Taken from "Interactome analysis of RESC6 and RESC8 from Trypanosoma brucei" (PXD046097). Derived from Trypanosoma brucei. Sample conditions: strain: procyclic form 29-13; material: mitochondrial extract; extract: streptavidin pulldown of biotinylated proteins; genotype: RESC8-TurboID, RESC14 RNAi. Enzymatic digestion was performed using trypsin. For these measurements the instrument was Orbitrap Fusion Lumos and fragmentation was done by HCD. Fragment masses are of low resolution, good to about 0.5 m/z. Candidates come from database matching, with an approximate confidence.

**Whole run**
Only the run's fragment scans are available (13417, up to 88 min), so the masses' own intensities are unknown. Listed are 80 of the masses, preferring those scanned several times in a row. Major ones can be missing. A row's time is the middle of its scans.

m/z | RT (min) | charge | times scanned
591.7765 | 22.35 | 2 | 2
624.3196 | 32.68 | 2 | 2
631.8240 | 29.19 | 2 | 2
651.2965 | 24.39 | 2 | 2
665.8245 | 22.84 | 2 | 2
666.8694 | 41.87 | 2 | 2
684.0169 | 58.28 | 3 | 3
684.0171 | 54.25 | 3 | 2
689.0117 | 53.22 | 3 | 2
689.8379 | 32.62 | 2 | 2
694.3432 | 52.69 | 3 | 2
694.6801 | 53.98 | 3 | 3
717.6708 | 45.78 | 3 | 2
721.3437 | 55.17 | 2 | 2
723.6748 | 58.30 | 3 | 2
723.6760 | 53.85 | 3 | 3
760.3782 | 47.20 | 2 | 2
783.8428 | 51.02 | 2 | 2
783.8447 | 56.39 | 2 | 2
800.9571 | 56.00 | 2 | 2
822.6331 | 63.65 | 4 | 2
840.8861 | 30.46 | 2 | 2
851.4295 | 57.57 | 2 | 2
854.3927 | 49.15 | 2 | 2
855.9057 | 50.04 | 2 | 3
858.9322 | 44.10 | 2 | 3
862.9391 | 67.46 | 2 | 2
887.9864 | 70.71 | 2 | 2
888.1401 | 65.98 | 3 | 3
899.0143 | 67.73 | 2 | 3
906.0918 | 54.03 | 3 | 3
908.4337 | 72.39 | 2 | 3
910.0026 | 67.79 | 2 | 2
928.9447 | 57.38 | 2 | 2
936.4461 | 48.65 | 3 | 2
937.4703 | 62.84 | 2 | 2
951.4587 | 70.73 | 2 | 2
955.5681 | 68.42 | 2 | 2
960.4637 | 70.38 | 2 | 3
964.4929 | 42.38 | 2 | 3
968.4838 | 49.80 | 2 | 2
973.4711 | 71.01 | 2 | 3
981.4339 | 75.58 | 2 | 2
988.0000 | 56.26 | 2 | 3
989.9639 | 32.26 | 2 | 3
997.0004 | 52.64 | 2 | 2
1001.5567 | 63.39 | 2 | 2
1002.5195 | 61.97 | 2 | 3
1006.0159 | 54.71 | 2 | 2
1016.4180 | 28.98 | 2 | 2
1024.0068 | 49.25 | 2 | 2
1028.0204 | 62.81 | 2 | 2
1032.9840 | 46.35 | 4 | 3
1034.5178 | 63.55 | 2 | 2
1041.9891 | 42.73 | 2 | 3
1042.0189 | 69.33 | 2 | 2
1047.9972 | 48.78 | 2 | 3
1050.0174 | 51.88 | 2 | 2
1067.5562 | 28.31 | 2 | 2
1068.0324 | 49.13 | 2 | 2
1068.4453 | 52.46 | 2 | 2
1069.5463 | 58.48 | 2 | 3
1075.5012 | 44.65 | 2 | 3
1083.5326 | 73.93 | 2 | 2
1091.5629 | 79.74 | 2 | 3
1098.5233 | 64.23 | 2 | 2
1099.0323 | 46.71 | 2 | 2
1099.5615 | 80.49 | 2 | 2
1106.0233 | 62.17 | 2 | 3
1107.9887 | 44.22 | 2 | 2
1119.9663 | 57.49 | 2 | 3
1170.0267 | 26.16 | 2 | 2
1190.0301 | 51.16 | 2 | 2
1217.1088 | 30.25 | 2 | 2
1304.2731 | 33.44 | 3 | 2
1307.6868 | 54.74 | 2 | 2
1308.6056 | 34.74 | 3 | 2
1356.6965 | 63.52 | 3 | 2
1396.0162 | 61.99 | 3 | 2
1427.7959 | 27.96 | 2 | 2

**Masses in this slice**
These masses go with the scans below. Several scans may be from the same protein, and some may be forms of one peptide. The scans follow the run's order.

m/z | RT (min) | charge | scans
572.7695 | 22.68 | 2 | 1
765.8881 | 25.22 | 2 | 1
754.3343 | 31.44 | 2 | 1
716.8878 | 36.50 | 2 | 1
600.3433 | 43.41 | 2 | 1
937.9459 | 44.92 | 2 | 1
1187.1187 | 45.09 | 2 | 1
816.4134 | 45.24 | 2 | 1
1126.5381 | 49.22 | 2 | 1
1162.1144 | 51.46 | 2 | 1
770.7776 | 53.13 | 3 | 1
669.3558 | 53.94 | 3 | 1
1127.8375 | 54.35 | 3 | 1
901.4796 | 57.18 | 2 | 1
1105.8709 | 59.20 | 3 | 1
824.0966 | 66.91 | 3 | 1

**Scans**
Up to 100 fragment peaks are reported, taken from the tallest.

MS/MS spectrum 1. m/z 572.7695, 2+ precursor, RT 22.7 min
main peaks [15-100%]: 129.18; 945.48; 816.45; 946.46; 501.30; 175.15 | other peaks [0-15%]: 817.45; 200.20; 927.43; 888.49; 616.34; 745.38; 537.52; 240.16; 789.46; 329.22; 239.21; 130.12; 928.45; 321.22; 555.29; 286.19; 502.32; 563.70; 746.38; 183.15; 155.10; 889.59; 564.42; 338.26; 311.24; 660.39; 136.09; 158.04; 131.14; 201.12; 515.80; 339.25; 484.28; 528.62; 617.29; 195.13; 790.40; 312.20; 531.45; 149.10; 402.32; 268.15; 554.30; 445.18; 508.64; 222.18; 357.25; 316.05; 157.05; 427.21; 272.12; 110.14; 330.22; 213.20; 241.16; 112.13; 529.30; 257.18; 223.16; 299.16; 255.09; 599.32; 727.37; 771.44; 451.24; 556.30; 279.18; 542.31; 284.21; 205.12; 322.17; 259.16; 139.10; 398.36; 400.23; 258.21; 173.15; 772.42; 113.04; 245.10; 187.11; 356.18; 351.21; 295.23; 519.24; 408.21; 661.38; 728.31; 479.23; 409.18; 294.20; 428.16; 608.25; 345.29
Ion assignments: 175.15 is y1 | 338.26 is y2 | 501.30 is y3 | 616.34 is y4 | 745.38 is y5 | 816.45 is y6 | 945.48 is y7 | 537.52 is y8 2+ | 200.20 is b2 | 329.22 is b3 | 321.22 is y2-NH3 | 484.28 is y3-NH3 | 927.43 is y7-H2O | 183.15 is b2-NH3 | 311.24 is b3-H2O | 789.46 is b7-H2O | 136.09 is immonium Y | 502.32 is y3 13C | 617.29 is y4 13C | 746.38 is y5 13C | 817.45 is y6 13C | 946.46 is y7 13C
Suggested sequence: AKEAEDYYR (confident)

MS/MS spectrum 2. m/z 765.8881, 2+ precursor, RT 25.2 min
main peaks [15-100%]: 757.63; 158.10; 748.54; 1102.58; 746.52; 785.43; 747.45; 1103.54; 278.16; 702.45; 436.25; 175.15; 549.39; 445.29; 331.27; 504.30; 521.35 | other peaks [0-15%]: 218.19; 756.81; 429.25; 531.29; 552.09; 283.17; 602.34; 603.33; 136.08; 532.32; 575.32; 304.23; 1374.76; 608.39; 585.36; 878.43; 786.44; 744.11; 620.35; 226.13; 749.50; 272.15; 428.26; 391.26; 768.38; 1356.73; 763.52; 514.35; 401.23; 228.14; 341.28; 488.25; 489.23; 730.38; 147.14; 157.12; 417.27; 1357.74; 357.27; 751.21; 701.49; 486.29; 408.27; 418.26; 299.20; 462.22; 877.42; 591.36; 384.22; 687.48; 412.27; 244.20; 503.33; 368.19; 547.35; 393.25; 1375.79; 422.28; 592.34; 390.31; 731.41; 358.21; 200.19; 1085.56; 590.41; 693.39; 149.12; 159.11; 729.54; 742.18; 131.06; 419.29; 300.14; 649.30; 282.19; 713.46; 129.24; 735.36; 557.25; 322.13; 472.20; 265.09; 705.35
Ion assignments: 175.15 is y1 | 590.41 is y5 | 746.52 is y7 | 503.33 is y10 2+ | 1102.58 is y11 | 552.09 is y11 2+ | 1374.76 is y14 | 244.20 is b2 | 358.21 is b3 | 429.25 is b4 | 785.43 is b8 | 1356.73 is b14 | 157.12 is y1-H2O | 158.10 is y1-NH3 | 272.15 is y2-NH3 | 384.22 is y3-H2O | 472.20 is y4-NH3 | 1085.56 is y11-NH3 | 226.13 is b2-H2O | 341.28 is b3-NH3 | 412.27 is b4-NH3 | 768.38 is b8-NH3 | 129.24 is a1 | 401.23 is a4 | 756.81 is parent-H2O 2+ | 786.44 is b8 13C | 1103.54 is y11 13C | 1375.79 is y14 13C
Suggested sequence: RSNAPGSDVGTSLNR (confident)

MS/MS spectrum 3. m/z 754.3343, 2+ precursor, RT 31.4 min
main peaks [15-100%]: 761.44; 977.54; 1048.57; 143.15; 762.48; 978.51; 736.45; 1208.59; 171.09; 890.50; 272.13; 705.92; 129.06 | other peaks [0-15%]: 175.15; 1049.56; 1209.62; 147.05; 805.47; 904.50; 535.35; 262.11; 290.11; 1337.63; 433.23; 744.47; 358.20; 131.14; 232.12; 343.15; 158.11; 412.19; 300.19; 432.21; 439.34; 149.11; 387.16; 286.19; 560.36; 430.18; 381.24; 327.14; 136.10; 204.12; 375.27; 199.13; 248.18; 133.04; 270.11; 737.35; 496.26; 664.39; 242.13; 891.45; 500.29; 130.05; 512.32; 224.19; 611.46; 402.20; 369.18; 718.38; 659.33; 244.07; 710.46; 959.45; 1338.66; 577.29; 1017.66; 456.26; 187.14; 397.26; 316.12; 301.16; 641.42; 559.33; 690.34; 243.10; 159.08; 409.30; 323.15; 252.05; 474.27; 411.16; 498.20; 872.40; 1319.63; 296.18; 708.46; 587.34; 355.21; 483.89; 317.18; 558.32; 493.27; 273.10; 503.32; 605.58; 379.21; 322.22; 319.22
Ion assignments: 175.15 is y1 | 262.11 is y2 | 375.27 is y3 | 535.35 is y4 | 664.39 is y5 | 761.44 is y6 | 381.24 is y6 2+ | 890.50 is y7 | 977.54 is y8 | 1048.57 is y9 | 1208.59 is y10 | 1337.63 is y11 | 171.09 is b2 | 300.19 is b3 | 158.11 is y1-NH3 | 358.20 is y3-NH3 | 744.47 is y6-NH3 | 872.40 is y7-H2O | 959.45 is y8-H2O | 1319.63 is y11-H2O | 143.15 is a2 | 272.13 is a3 | 432.21 is a4 | 503.32 is a5 | 762.48 is y6 13C | 891.45 is y7 13C | 978.51 is y8 13C | 1049.56 is y9 13C | 1209.62 is y10 13C | 1338.66 is y11 13C
Suggested sequence: GIEC(+57.02)ASEPEC(+57.02)ISR (confident)

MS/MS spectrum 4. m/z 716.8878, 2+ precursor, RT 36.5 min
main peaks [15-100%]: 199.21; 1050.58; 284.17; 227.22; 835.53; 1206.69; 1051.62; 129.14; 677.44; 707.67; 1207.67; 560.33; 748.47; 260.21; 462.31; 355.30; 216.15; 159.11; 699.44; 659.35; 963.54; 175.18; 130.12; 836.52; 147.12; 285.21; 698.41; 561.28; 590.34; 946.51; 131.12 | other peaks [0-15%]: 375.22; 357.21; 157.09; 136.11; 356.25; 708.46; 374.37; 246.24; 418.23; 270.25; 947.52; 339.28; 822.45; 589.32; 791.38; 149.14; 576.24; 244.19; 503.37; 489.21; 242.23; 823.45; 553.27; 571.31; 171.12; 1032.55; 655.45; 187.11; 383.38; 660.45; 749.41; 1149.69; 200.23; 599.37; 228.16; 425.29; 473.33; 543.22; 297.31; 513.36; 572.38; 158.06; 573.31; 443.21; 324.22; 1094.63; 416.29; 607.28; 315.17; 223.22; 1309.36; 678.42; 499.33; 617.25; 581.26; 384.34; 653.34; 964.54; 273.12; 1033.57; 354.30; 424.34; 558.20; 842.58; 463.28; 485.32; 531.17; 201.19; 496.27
Ion assignments: 147.12 is y1 | 260.21 is y2 | 375.22 is y3 | 462.31 is y4 | 590.34 is y5 | 677.44 is y6 | 748.47 is y7 | 835.53 is y8 | 418.23 is y8 2+ | 963.54 is y9 | 1050.58 is y10 | 1149.69 is y11 | 1206.69 is y12 | 227.22 is b2 | 284.17 is b3 | 383.38 is b4 | 129.14 is y1-H2O | 242.23 is y2-H2O | 946.51 is y9-NH3 | 1032.55 is y10-H2O | 581.26 is b6-NH3 | 199.21 is a2 | 355.30 is a4 | 707.67 is parent-H2O 2+ | 463.28 is y4 13C | 678.42 is y6 13C | 749.41 is y7 13C | 836.52 is y8 13C | 964.54 is y9 13C | 1051.62 is y10 13C | 1207.67 is y12 13C
Suggested sequence: ILGVSQSASQSDIK (confident)

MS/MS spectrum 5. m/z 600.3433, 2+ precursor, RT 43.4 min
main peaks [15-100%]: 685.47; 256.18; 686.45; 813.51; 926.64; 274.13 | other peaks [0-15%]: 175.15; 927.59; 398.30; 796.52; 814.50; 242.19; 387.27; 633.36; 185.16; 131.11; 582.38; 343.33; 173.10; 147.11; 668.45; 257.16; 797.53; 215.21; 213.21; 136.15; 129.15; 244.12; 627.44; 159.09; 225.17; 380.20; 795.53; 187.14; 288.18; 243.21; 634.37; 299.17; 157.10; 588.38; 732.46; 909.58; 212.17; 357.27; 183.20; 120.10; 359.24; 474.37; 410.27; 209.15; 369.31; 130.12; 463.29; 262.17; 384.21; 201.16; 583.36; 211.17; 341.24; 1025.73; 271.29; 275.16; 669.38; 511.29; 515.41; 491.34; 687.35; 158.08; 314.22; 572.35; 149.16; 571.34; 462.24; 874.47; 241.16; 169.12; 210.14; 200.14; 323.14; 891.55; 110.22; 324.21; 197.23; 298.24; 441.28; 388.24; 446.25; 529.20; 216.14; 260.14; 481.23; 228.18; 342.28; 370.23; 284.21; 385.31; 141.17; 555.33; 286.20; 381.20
Ion assignments: 288.18 is y2 | 474.37 is y4 | 588.38 is y5 | 685.47 is y6 | 813.51 is y7 | 926.64 is y8 | 274.13 is b3 | 515.41 is b5 | 571.34 is y5-NH3 | 668.45 is y6-NH3 | 398.30 is y7-H2O 2+ | 909.58 is y8-NH3 | 256.18 is b3-H2O | 147.11 is a2 | 359.24 is a4 | 175.15 is b2 or y1 | 387.27 is y3 or b4 | 796.52 is y7-NH3 or b8-NH3 | 669.38 is y6-NH3 13C | 686.45 is y6 13C | 814.50 is y7 13C | 927.59 is y8 13C
Suggested sequence: SSVLQPNSVLR (confident)

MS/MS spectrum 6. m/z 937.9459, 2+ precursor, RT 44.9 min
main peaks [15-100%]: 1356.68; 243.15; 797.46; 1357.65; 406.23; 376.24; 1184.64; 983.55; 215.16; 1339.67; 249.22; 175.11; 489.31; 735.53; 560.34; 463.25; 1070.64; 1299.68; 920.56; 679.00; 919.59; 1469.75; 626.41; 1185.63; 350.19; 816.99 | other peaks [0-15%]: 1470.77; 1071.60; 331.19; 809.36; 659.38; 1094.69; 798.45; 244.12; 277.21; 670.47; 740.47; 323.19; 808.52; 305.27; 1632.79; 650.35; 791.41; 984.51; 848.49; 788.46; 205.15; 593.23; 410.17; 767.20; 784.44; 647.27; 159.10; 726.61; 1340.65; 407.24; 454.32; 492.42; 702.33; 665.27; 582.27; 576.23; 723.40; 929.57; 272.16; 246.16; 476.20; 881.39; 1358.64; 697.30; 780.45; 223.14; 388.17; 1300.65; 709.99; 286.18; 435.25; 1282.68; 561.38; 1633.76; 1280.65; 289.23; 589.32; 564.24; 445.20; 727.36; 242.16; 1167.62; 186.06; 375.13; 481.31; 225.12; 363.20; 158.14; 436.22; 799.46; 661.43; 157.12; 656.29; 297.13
Ion assignments: 175.11 is y1 | 289.23 is y2 | 376.24 is y3 | 489.31 is y4 | 626.41 is y5 | 740.47 is y6 | 797.46 is y7 | 983.55 is y8 | 492.42 is y8 2+ | 1070.64 is y9 | 1184.64 is y10 | 1299.68 is y11 | 650.35 is y11 2+ | 1356.68 is y12 | 679.00 is y12 2+ | 1469.75 is y13 | 735.53 is y13 2+ | 1632.79 is y14 | 816.99 is y14 2+ | 881.39 is y15 2+ | 243.15 is b2 | 406.23 is b3 | 576.23 is b5 | 157.12 is y1-H2O | 158.14 is y1-NH3 | 272.16 is y2-NH3 | 723.40 is y6-NH3 | 780.45 is y7-NH3 | 1167.62 is y10-NH3 | 1282.68 is y11-NH3 | 1339.67 is y12-NH3 | 225.12 is b2-H2O | 388.17 is b3-H2O | 788.46 is b7-NH3 | 215.16 is a2 | 159.10 is immonium W | 407.24 is b3 13C | 798.45 is y7 13C | 984.51 is y8 13C | 1071.60 is y9 13C | 1185.63 is y10 13C | 1300.65 is y11 13C | 1340.65 is y12-NH3 13C | 1357.65 is y12 13C | 1470.77 is y13 13C | 1633.76 is y14 13C
Suggested sequence: LEYIGDNSWGNHLSNR (confident)

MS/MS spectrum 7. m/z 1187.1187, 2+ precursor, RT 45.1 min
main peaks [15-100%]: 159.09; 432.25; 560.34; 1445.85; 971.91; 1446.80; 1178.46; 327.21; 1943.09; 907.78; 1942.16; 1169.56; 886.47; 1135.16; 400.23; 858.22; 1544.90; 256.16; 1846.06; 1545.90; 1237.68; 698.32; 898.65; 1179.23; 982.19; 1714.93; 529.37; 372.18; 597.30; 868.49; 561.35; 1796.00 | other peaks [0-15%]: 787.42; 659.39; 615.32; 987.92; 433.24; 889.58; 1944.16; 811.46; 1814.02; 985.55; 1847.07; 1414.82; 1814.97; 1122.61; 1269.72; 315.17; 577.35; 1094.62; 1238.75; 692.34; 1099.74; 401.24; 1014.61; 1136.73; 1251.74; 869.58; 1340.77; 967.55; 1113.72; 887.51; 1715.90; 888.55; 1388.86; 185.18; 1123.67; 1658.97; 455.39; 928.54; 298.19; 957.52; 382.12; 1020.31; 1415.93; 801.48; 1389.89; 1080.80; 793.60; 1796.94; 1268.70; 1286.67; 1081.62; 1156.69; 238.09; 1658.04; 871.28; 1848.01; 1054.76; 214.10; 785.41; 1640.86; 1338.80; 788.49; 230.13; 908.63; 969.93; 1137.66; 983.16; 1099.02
Ion assignments: nothing assigned
Suggested sequence: no reliable match

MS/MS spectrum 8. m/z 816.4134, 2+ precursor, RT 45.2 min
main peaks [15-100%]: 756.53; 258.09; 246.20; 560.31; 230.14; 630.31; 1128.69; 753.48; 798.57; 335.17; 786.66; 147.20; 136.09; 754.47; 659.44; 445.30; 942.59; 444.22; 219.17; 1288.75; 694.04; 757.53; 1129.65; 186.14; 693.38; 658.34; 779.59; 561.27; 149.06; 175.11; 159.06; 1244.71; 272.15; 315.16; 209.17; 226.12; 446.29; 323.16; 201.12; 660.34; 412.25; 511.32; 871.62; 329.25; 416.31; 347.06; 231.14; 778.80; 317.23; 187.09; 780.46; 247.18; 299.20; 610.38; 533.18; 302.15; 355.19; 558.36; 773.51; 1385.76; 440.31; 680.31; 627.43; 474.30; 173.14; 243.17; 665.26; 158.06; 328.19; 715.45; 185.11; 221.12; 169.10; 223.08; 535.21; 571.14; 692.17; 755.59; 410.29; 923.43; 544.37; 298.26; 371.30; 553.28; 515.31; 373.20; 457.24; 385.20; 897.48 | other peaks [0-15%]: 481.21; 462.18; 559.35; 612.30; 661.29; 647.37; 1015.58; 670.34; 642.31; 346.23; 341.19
Ion assignments: 147.20 is y1 | 246.20 is y2 | 317.23 is y3 | 445.30 is y4 | 558.36 is y5 | 659.44 is y6 | 756.53 is y7 | 871.62 is y8 | 942.59 is y9 | 1128.69 is y11 | 1288.75 is y12 | 1385.76 is y13 | 693.38 is y13 2+ | 247.18 is b2 | 561.27 is b5 | 219.17 is a2 | 757.53 is y7 13C | 1129.65 is y11 13C
Suggested sequence: VFPC(+57.02)GEADPTIQAVK (confident)

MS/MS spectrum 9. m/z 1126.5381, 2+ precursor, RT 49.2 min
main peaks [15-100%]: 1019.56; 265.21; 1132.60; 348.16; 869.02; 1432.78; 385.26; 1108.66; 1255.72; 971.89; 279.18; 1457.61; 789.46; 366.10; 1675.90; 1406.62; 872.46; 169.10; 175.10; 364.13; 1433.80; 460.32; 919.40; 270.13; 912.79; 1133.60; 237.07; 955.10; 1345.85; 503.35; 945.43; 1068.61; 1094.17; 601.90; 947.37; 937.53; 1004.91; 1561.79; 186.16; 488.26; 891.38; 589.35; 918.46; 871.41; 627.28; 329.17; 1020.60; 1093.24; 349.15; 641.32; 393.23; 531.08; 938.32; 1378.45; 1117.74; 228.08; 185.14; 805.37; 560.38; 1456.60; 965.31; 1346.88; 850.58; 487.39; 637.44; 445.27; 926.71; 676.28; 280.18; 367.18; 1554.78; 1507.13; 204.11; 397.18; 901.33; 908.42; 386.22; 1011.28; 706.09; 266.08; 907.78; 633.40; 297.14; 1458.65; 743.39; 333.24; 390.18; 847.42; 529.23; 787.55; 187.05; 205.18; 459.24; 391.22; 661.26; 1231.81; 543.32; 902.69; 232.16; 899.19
Ion assignments: 175.10 is y1 | 503.35 is y5 | 789.46 is y8 | 918.46 is y9 | 1019.56 is y10 | 1132.60 is y11 | 1231.81 is y12 | 1345.85 is y13 | 1432.78 is y14 | 1561.79 is y15 | 1675.90 is y16 | 1011.28 is y19 2+ | 232.16 is b2 | 329.17 is b3 | 204.11 is a2 | 1117.74 is parent-H2O 2+ | 1020.60 is y10 13C | 1133.60 is y11 13C | 1346.88 is y13 13C | 1433.80 is y14 13C
Suggested sequence: C(+57.02)APTFNESNVLTETNASAAVR (confident)

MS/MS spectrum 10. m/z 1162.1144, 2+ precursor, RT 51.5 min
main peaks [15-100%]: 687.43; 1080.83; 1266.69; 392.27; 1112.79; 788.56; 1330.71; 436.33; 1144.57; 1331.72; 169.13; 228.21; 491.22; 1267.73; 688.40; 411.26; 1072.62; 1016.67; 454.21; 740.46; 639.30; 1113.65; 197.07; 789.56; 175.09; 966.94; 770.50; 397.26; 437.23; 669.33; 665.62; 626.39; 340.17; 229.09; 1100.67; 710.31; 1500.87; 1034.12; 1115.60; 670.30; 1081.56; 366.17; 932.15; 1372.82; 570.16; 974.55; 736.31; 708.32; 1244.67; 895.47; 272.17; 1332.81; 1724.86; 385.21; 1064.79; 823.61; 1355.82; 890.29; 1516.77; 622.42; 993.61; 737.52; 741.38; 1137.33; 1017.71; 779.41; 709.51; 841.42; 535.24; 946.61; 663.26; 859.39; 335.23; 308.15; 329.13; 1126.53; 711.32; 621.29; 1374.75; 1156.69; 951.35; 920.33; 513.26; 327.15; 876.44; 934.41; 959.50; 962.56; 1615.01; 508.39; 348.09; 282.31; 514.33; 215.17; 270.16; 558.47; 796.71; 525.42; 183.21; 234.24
Ion assignments: 234.24 is y2 | 335.23 is y3 | 392.27 is y4 | 491.22 is y5 | 687.43 is y7 | 788.56 is y8 | 1016.67 is y10 | 1115.60 is y11 | 558.47 is y11 2+ | 1244.67 is y12 | 1372.82 is y13 | 1500.87 is y14 | 169.13 is b2 | 282.31 is b3 | 411.26 is b4 | 525.42 is b6 | 639.30 is b7 | 710.31 is b8 | 823.61 is b9 | 770.50 is y8-H2O | 621.29 is b7-H2O | 934.41 is b10-NH3 | 688.40 is y7 13C | 789.56 is y8 13C | 1017.71 is y10 13C
Suggested sequence: APLEGGNALQQEVEVTPVVGTSK (confident)

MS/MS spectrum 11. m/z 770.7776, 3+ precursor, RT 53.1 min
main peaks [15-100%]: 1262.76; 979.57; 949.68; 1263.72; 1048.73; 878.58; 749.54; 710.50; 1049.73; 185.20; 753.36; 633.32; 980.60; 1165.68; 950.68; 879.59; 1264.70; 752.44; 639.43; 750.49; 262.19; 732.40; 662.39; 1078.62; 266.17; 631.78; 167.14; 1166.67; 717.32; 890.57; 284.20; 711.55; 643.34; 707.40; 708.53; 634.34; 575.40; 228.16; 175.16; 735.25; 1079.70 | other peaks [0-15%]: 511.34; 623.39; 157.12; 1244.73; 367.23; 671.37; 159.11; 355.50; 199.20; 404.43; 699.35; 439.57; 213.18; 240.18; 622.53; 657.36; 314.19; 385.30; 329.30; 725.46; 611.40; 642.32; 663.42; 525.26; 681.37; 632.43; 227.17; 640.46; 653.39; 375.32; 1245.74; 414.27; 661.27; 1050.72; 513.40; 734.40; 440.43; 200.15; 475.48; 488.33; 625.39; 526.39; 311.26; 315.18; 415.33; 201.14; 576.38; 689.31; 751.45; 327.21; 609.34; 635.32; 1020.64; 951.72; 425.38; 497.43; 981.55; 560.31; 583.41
Ion assignments: 175.16 is y1 | 262.19 is y2 | 375.32 is y3 | 488.33 is y4 | 575.40 is y5 | 662.39 is y6 | 749.54 is y7 | 979.57 is y9 | 1078.62 is y10 | 1165.68 is y11 | 583.41 is y11 2+ | 1262.76 is y12 | 681.37 is y13 2+ | 752.44 is y15 2+ | 511.34 is b5 | 639.43 is b6 | 710.50 is b7 | 404.43 is b8 2+ | 949.68 is b10 | 475.48 is b10 2+ | 1048.73 is b11 | 157.12 is y1-H2O | 717.32 is b15 2+ or y14 2+ | 878.58 is b9 or y8 | 640.46 is b6 13C | 711.55 is b7 13C | 750.49 is y7 13C | 950.68 is b10 13C | 980.60 is y9 13C | 1049.73 is b11 13C | 1079.70 is y10 13C | 1166.67 is y11 13C | 1263.72 is y12 13C
Suggested sequence: KGVLLQAPAAVPSVTESSSLISR (confident)

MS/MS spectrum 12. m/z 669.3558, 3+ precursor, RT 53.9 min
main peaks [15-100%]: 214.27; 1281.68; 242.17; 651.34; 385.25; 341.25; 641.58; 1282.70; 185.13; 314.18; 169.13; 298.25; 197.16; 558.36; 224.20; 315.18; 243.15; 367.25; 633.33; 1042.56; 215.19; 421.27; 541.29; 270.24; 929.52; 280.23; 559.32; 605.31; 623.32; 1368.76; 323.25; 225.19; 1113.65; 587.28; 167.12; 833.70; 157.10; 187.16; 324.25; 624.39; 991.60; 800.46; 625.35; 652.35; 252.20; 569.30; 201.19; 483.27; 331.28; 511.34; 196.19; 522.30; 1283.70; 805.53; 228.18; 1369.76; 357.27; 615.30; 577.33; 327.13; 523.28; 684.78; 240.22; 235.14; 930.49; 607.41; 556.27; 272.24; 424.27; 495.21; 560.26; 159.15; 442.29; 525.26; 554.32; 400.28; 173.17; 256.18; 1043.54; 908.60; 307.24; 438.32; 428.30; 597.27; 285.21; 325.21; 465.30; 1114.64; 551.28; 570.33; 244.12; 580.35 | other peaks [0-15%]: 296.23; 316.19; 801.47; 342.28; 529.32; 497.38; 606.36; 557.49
Ion assignments: 307.24 is y2 | 421.27 is y3 | 558.36 is y4 | 800.46 is y6 | 929.52 is y7 | 465.30 is y7 2+ | 1042.56 is y8 | 1113.65 is y9 | 1281.68 is y11 | 641.58 is y11 2+ | 1368.76 is y12 | 833.70 is y15 2+ | 242.17 is b2 | 341.25 is b3 | 438.32 is b4 | 224.20 is b2-H2O | 323.25 is b3-H2O | 805.53 is b8-NH3 | 214.27 is a2 | 497.38 is a5 | 801.47 is y6 13C | 1043.54 is y8 13C | 1114.64 is y9 13C | 1282.70 is y11 13C | 1369.76 is y12 13C
Suggested sequence: QLVPSLSPAALEELHNC(+57.02)K (confident)

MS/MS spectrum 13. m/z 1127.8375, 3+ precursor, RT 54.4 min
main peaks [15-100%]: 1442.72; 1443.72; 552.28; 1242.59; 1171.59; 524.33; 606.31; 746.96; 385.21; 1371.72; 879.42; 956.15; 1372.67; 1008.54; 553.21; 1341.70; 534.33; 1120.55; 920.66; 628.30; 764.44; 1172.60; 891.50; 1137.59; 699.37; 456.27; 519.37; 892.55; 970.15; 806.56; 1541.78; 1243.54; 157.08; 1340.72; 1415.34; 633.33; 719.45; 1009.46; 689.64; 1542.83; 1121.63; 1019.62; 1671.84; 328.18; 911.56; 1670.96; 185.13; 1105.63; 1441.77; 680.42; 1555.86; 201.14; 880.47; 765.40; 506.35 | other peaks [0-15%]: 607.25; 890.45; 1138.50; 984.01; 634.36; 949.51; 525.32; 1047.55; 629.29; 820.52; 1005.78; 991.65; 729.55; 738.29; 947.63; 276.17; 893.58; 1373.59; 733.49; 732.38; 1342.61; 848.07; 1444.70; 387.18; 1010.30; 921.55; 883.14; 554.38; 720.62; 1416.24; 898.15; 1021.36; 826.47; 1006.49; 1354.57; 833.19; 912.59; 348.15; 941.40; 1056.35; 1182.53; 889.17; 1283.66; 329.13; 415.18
Ion assignments: 276.17 is y2 | 519.37 is y4 | 606.31 is y5 | 719.45 is y6 | 879.42 is y7 | 1008.54 is y8 | 1171.59 is y9 | 1242.59 is y10 | 1371.72 is y11 | 1442.72 is y12 | 1541.78 is y13 | 1415.34 is y25 2+ | 185.13 is b2 | 415.18 is b4 | 552.28 is b5 | 764.44 is b7 | 949.51 is b9 | 1006.49 is b10 | 1120.55 is b11 | 689.64 is b13 2+ | 746.96 is b14 2+ | 820.52 is b15 2+ | 920.66 is b17 2+ | 970.15 is b18 2+ | 1005.78 is b19 2+ | 1105.63 is b21 2+ | 1354.57 is y11-NH3 | 534.33 is b5-H2O | 524.33 is a5 | 911.56 is b17-H2O 2+ or y24 3+ | 607.25 is y5 13C | 720.62 is y6 13C | 765.40 is b7 13C | 880.47 is y7 13C | 1009.46 is y8 13C | 1121.63 is b11 13C | 1172.60 is y9 13C | 1243.54 is y10 13C | 1372.67 is y11 13C | 1443.72 is y12 13C | 1542.83 is y13 13C
Suggested sequence: ALETHPDQGGNKEDFAEVAEAYEC(+57.02)LSNEEK with an M+1 precursor (fairly confident)

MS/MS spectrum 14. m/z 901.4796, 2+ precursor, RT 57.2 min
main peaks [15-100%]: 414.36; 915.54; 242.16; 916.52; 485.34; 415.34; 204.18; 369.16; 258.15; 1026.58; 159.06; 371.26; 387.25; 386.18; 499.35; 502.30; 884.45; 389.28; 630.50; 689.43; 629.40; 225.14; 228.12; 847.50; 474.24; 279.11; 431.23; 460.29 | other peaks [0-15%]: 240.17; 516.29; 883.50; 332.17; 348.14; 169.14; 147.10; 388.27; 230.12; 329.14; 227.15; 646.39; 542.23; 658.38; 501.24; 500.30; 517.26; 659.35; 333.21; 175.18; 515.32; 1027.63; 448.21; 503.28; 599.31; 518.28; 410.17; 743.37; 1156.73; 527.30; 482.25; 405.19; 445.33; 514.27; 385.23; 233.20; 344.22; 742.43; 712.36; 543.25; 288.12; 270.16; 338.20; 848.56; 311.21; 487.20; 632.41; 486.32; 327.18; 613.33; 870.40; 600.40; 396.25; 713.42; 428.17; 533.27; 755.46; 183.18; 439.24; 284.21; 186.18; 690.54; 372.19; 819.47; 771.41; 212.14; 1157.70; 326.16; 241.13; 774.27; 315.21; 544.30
Ion assignments: 147.10 is y1 | 204.18 is y2 | 414.36 is y4 | 485.34 is y5 | 632.41 is y6 | 689.43 is y7 | 915.54 is y9 | 1156.73 is y11 | 242.16 is b2 | 371.26 is b3 | 499.35 is b4 | 646.39 is b5 | 186.18 is y2-H2O | 1026.58 is y10-NH3 | 225.14 is b2-NH3 | 482.25 is b4-NH3 | 629.40 is b5-NH3 | 742.43 is b6-NH3 | 870.40 is b7-NH3 | 415.34 is y4 13C | 486.32 is y5 13C | 690.54 is y7 13C | 916.52 is y9 13C | 1027.63 is y10-NH3 13C | 1157.70 is y11 13C
Suggested sequence: IQEQFLQPEGFAPIGK (confident)

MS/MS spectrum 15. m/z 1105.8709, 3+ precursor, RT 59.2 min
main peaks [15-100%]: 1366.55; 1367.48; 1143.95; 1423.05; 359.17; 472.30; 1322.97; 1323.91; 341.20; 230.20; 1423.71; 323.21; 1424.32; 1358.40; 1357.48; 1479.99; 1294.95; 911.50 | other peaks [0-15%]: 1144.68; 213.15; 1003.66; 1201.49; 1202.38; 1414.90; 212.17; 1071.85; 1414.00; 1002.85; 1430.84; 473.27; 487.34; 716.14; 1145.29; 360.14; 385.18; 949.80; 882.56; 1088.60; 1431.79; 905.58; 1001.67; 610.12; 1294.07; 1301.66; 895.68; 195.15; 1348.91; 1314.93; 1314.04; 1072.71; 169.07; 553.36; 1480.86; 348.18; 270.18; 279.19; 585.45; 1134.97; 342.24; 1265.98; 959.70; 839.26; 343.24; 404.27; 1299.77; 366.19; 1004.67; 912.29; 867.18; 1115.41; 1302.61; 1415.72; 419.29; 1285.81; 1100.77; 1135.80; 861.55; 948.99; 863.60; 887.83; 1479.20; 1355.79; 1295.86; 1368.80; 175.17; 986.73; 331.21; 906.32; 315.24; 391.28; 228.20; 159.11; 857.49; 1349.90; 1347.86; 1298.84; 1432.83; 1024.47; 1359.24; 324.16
Ion assignments: 175.17 is y1 | 487.34 is y4 | 1430.84 is y12 | 716.14 is y12 2+ | 895.68 is y15 2+ | 959.70 is y16 2+ | 1002.85 is y17 2+ | 1071.85 is y18 2+ | 1143.95 is y20 2+ | 1322.97 is y24 2+ | 1366.55 is y25 2+ | 911.50 is y25 3+ | 1423.05 is y26 2+ | 1479.20 is y27 2+ | 359.17 is b3 | 472.30 is b4 | 585.45 is b5 | 213.15 is b2-H2O | 341.20 is b3-H2O | 331.21 is a3 | 1201.49 is y21 2+ or y10-NH3 | 360.14 is b3 13C | 473.27 is b4 13C | 1431.79 is y12 13C
Suggested sequence: (+42.01)-STQLISGGEDGSHSQLMDLVLTNC(+57.02)SRPQSR (confident)

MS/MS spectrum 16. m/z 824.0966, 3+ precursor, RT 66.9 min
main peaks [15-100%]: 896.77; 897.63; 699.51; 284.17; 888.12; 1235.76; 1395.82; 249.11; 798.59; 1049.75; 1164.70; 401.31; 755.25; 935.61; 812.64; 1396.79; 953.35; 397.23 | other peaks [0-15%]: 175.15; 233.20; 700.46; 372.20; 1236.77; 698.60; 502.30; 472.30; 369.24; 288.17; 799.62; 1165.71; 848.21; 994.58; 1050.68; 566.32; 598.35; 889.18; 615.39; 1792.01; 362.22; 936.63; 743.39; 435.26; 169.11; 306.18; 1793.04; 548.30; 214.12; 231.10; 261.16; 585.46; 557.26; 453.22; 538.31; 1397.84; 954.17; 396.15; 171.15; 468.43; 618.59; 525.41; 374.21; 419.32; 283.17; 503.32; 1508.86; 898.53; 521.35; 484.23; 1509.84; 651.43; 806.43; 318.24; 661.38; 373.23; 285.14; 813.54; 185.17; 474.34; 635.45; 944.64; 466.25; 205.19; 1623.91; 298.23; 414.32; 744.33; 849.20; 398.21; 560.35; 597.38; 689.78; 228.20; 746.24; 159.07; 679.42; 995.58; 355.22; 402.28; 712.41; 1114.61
Ion assignments: 175.15 is y1 | 288.17 is y2 | 401.31 is y3 | 472.30 is y4 | 585.46 is y5 | 699.51 is y6 | 798.59 is y7 | 935.61 is y8 | 468.43 is y8 2+ | 1049.75 is y9 | 525.41 is y9 2+ | 1164.70 is y10 | 1235.76 is y11 | 1395.82 is y12 | 698.60 is y12 2+ | 1508.86 is y13 | 755.25 is y13 2+ | 1623.91 is y14 | 812.64 is y14 2+ | 848.21 is y15 2+ | 1792.01 is y16 | 896.77 is y16 2+ | 598.35 is y16 3+ | 953.35 is y17 2+ | 171.15 is b2 | 318.24 is b3 | 419.32 is b4 | 566.32 is b5 | 679.42 is b6 | 548.30 is b5-H2O | 661.38 is b6-H2O | 651.43 is a6 | 402.28 is y3 13C | 700.46 is y6 13C | 799.62 is y7 13C | 936.63 is y8 13C | 1050.68 is y9 13C | 1165.71 is y10 13C | 1236.77 is y11 13C | 1396.79 is y12 13C | 1509.84 is y13 13C | 1793.04 is y16 13C
Suggested sequence: IGFTM(+15.99)LPADLC(+57.02)ADNHVNLALLR (confident)

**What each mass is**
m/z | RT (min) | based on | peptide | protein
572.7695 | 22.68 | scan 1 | AKEAEDYYR | Phytoene synthase (Q383T9)
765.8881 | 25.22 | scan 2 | RSNAPGSDVGTSLNR | KREPB1
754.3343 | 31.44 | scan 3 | GIEC(+57.02)ASEPEC(+57.02)ISR | KREPB1
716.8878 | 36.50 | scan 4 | ILGVSQSASQSDIK | Chaperone protein DNAJ, putative (Q38DE1)
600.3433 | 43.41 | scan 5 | SSVLQPNSVLR | Chaperone protein DNAJ, putative (Q38DE1)
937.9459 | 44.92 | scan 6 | LEYIGDNSWGNHLSNR | KREPB1
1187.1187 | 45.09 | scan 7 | unknown | -
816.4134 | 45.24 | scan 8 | VFPC(+57.02)GEADPTIQAVK | Phytoene synthase (Q383T9)
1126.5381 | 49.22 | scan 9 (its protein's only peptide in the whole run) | C(+57.02)APTFNESNVLTETNASAAVR | Piwi-like protein 1 (Q38C22) (rests on one peptide)
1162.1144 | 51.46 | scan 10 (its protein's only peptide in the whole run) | APLEGGNALQQEVEVTPVVGTSK | Electron transfer flavoprotein subunit alpha (Q384Q2) (rests on one peptide)
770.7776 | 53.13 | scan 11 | KGVLLQAPAAVPSVTESSSLISR | Uncharacterized protein (Q387U8)
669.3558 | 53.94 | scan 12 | QLVPSLSPAALEELHNC(+57.02)K | KREPB1
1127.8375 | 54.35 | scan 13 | ALETHPDQGGNKEDFAEVAEAYEC(+57.02)LSNEEK with an M+1 precursor | Chaperone protein DNAJ, putative (Q38DE1)
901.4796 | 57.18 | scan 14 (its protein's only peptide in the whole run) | IQEQFLQPEGFAPIGK | Tb07.22O10.680 (rests on one peptide)
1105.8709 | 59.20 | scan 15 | (+42.01)-STQLISGGEDGSHSQLMDLVLTNC(+57.02)SRPQSR | Tb03.28C22.770
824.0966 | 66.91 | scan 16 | IGFTM(+15.99)LPADLC(+57.02)ADNHVNLALLR | Phytoene synthase (Q383T9)

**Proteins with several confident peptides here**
- Scans 1, 8 and 16: 3 peptides of Phytoene synthase (Tb11.01.1660, Q383T9). These scans cover residues 70-84, 173-181 and 404-425 of its 553 residues.
- Scans 2, 3, 6 and 12: 4 peptides of RNA-editing complex protein nuclease, putative KREPB1 (KREPB1, Q4GZ50). These scans cover residues 273-288, 543-560 and 715-742 of its 817 residues.
- Scans 4, 5 and 13: 3 peptides of Chaperone protein DNAJ, putative (Tb09.211.3680, Q38DE1). These scans cover residues 43-56, 63-92 and 336-346 of its 451 residues.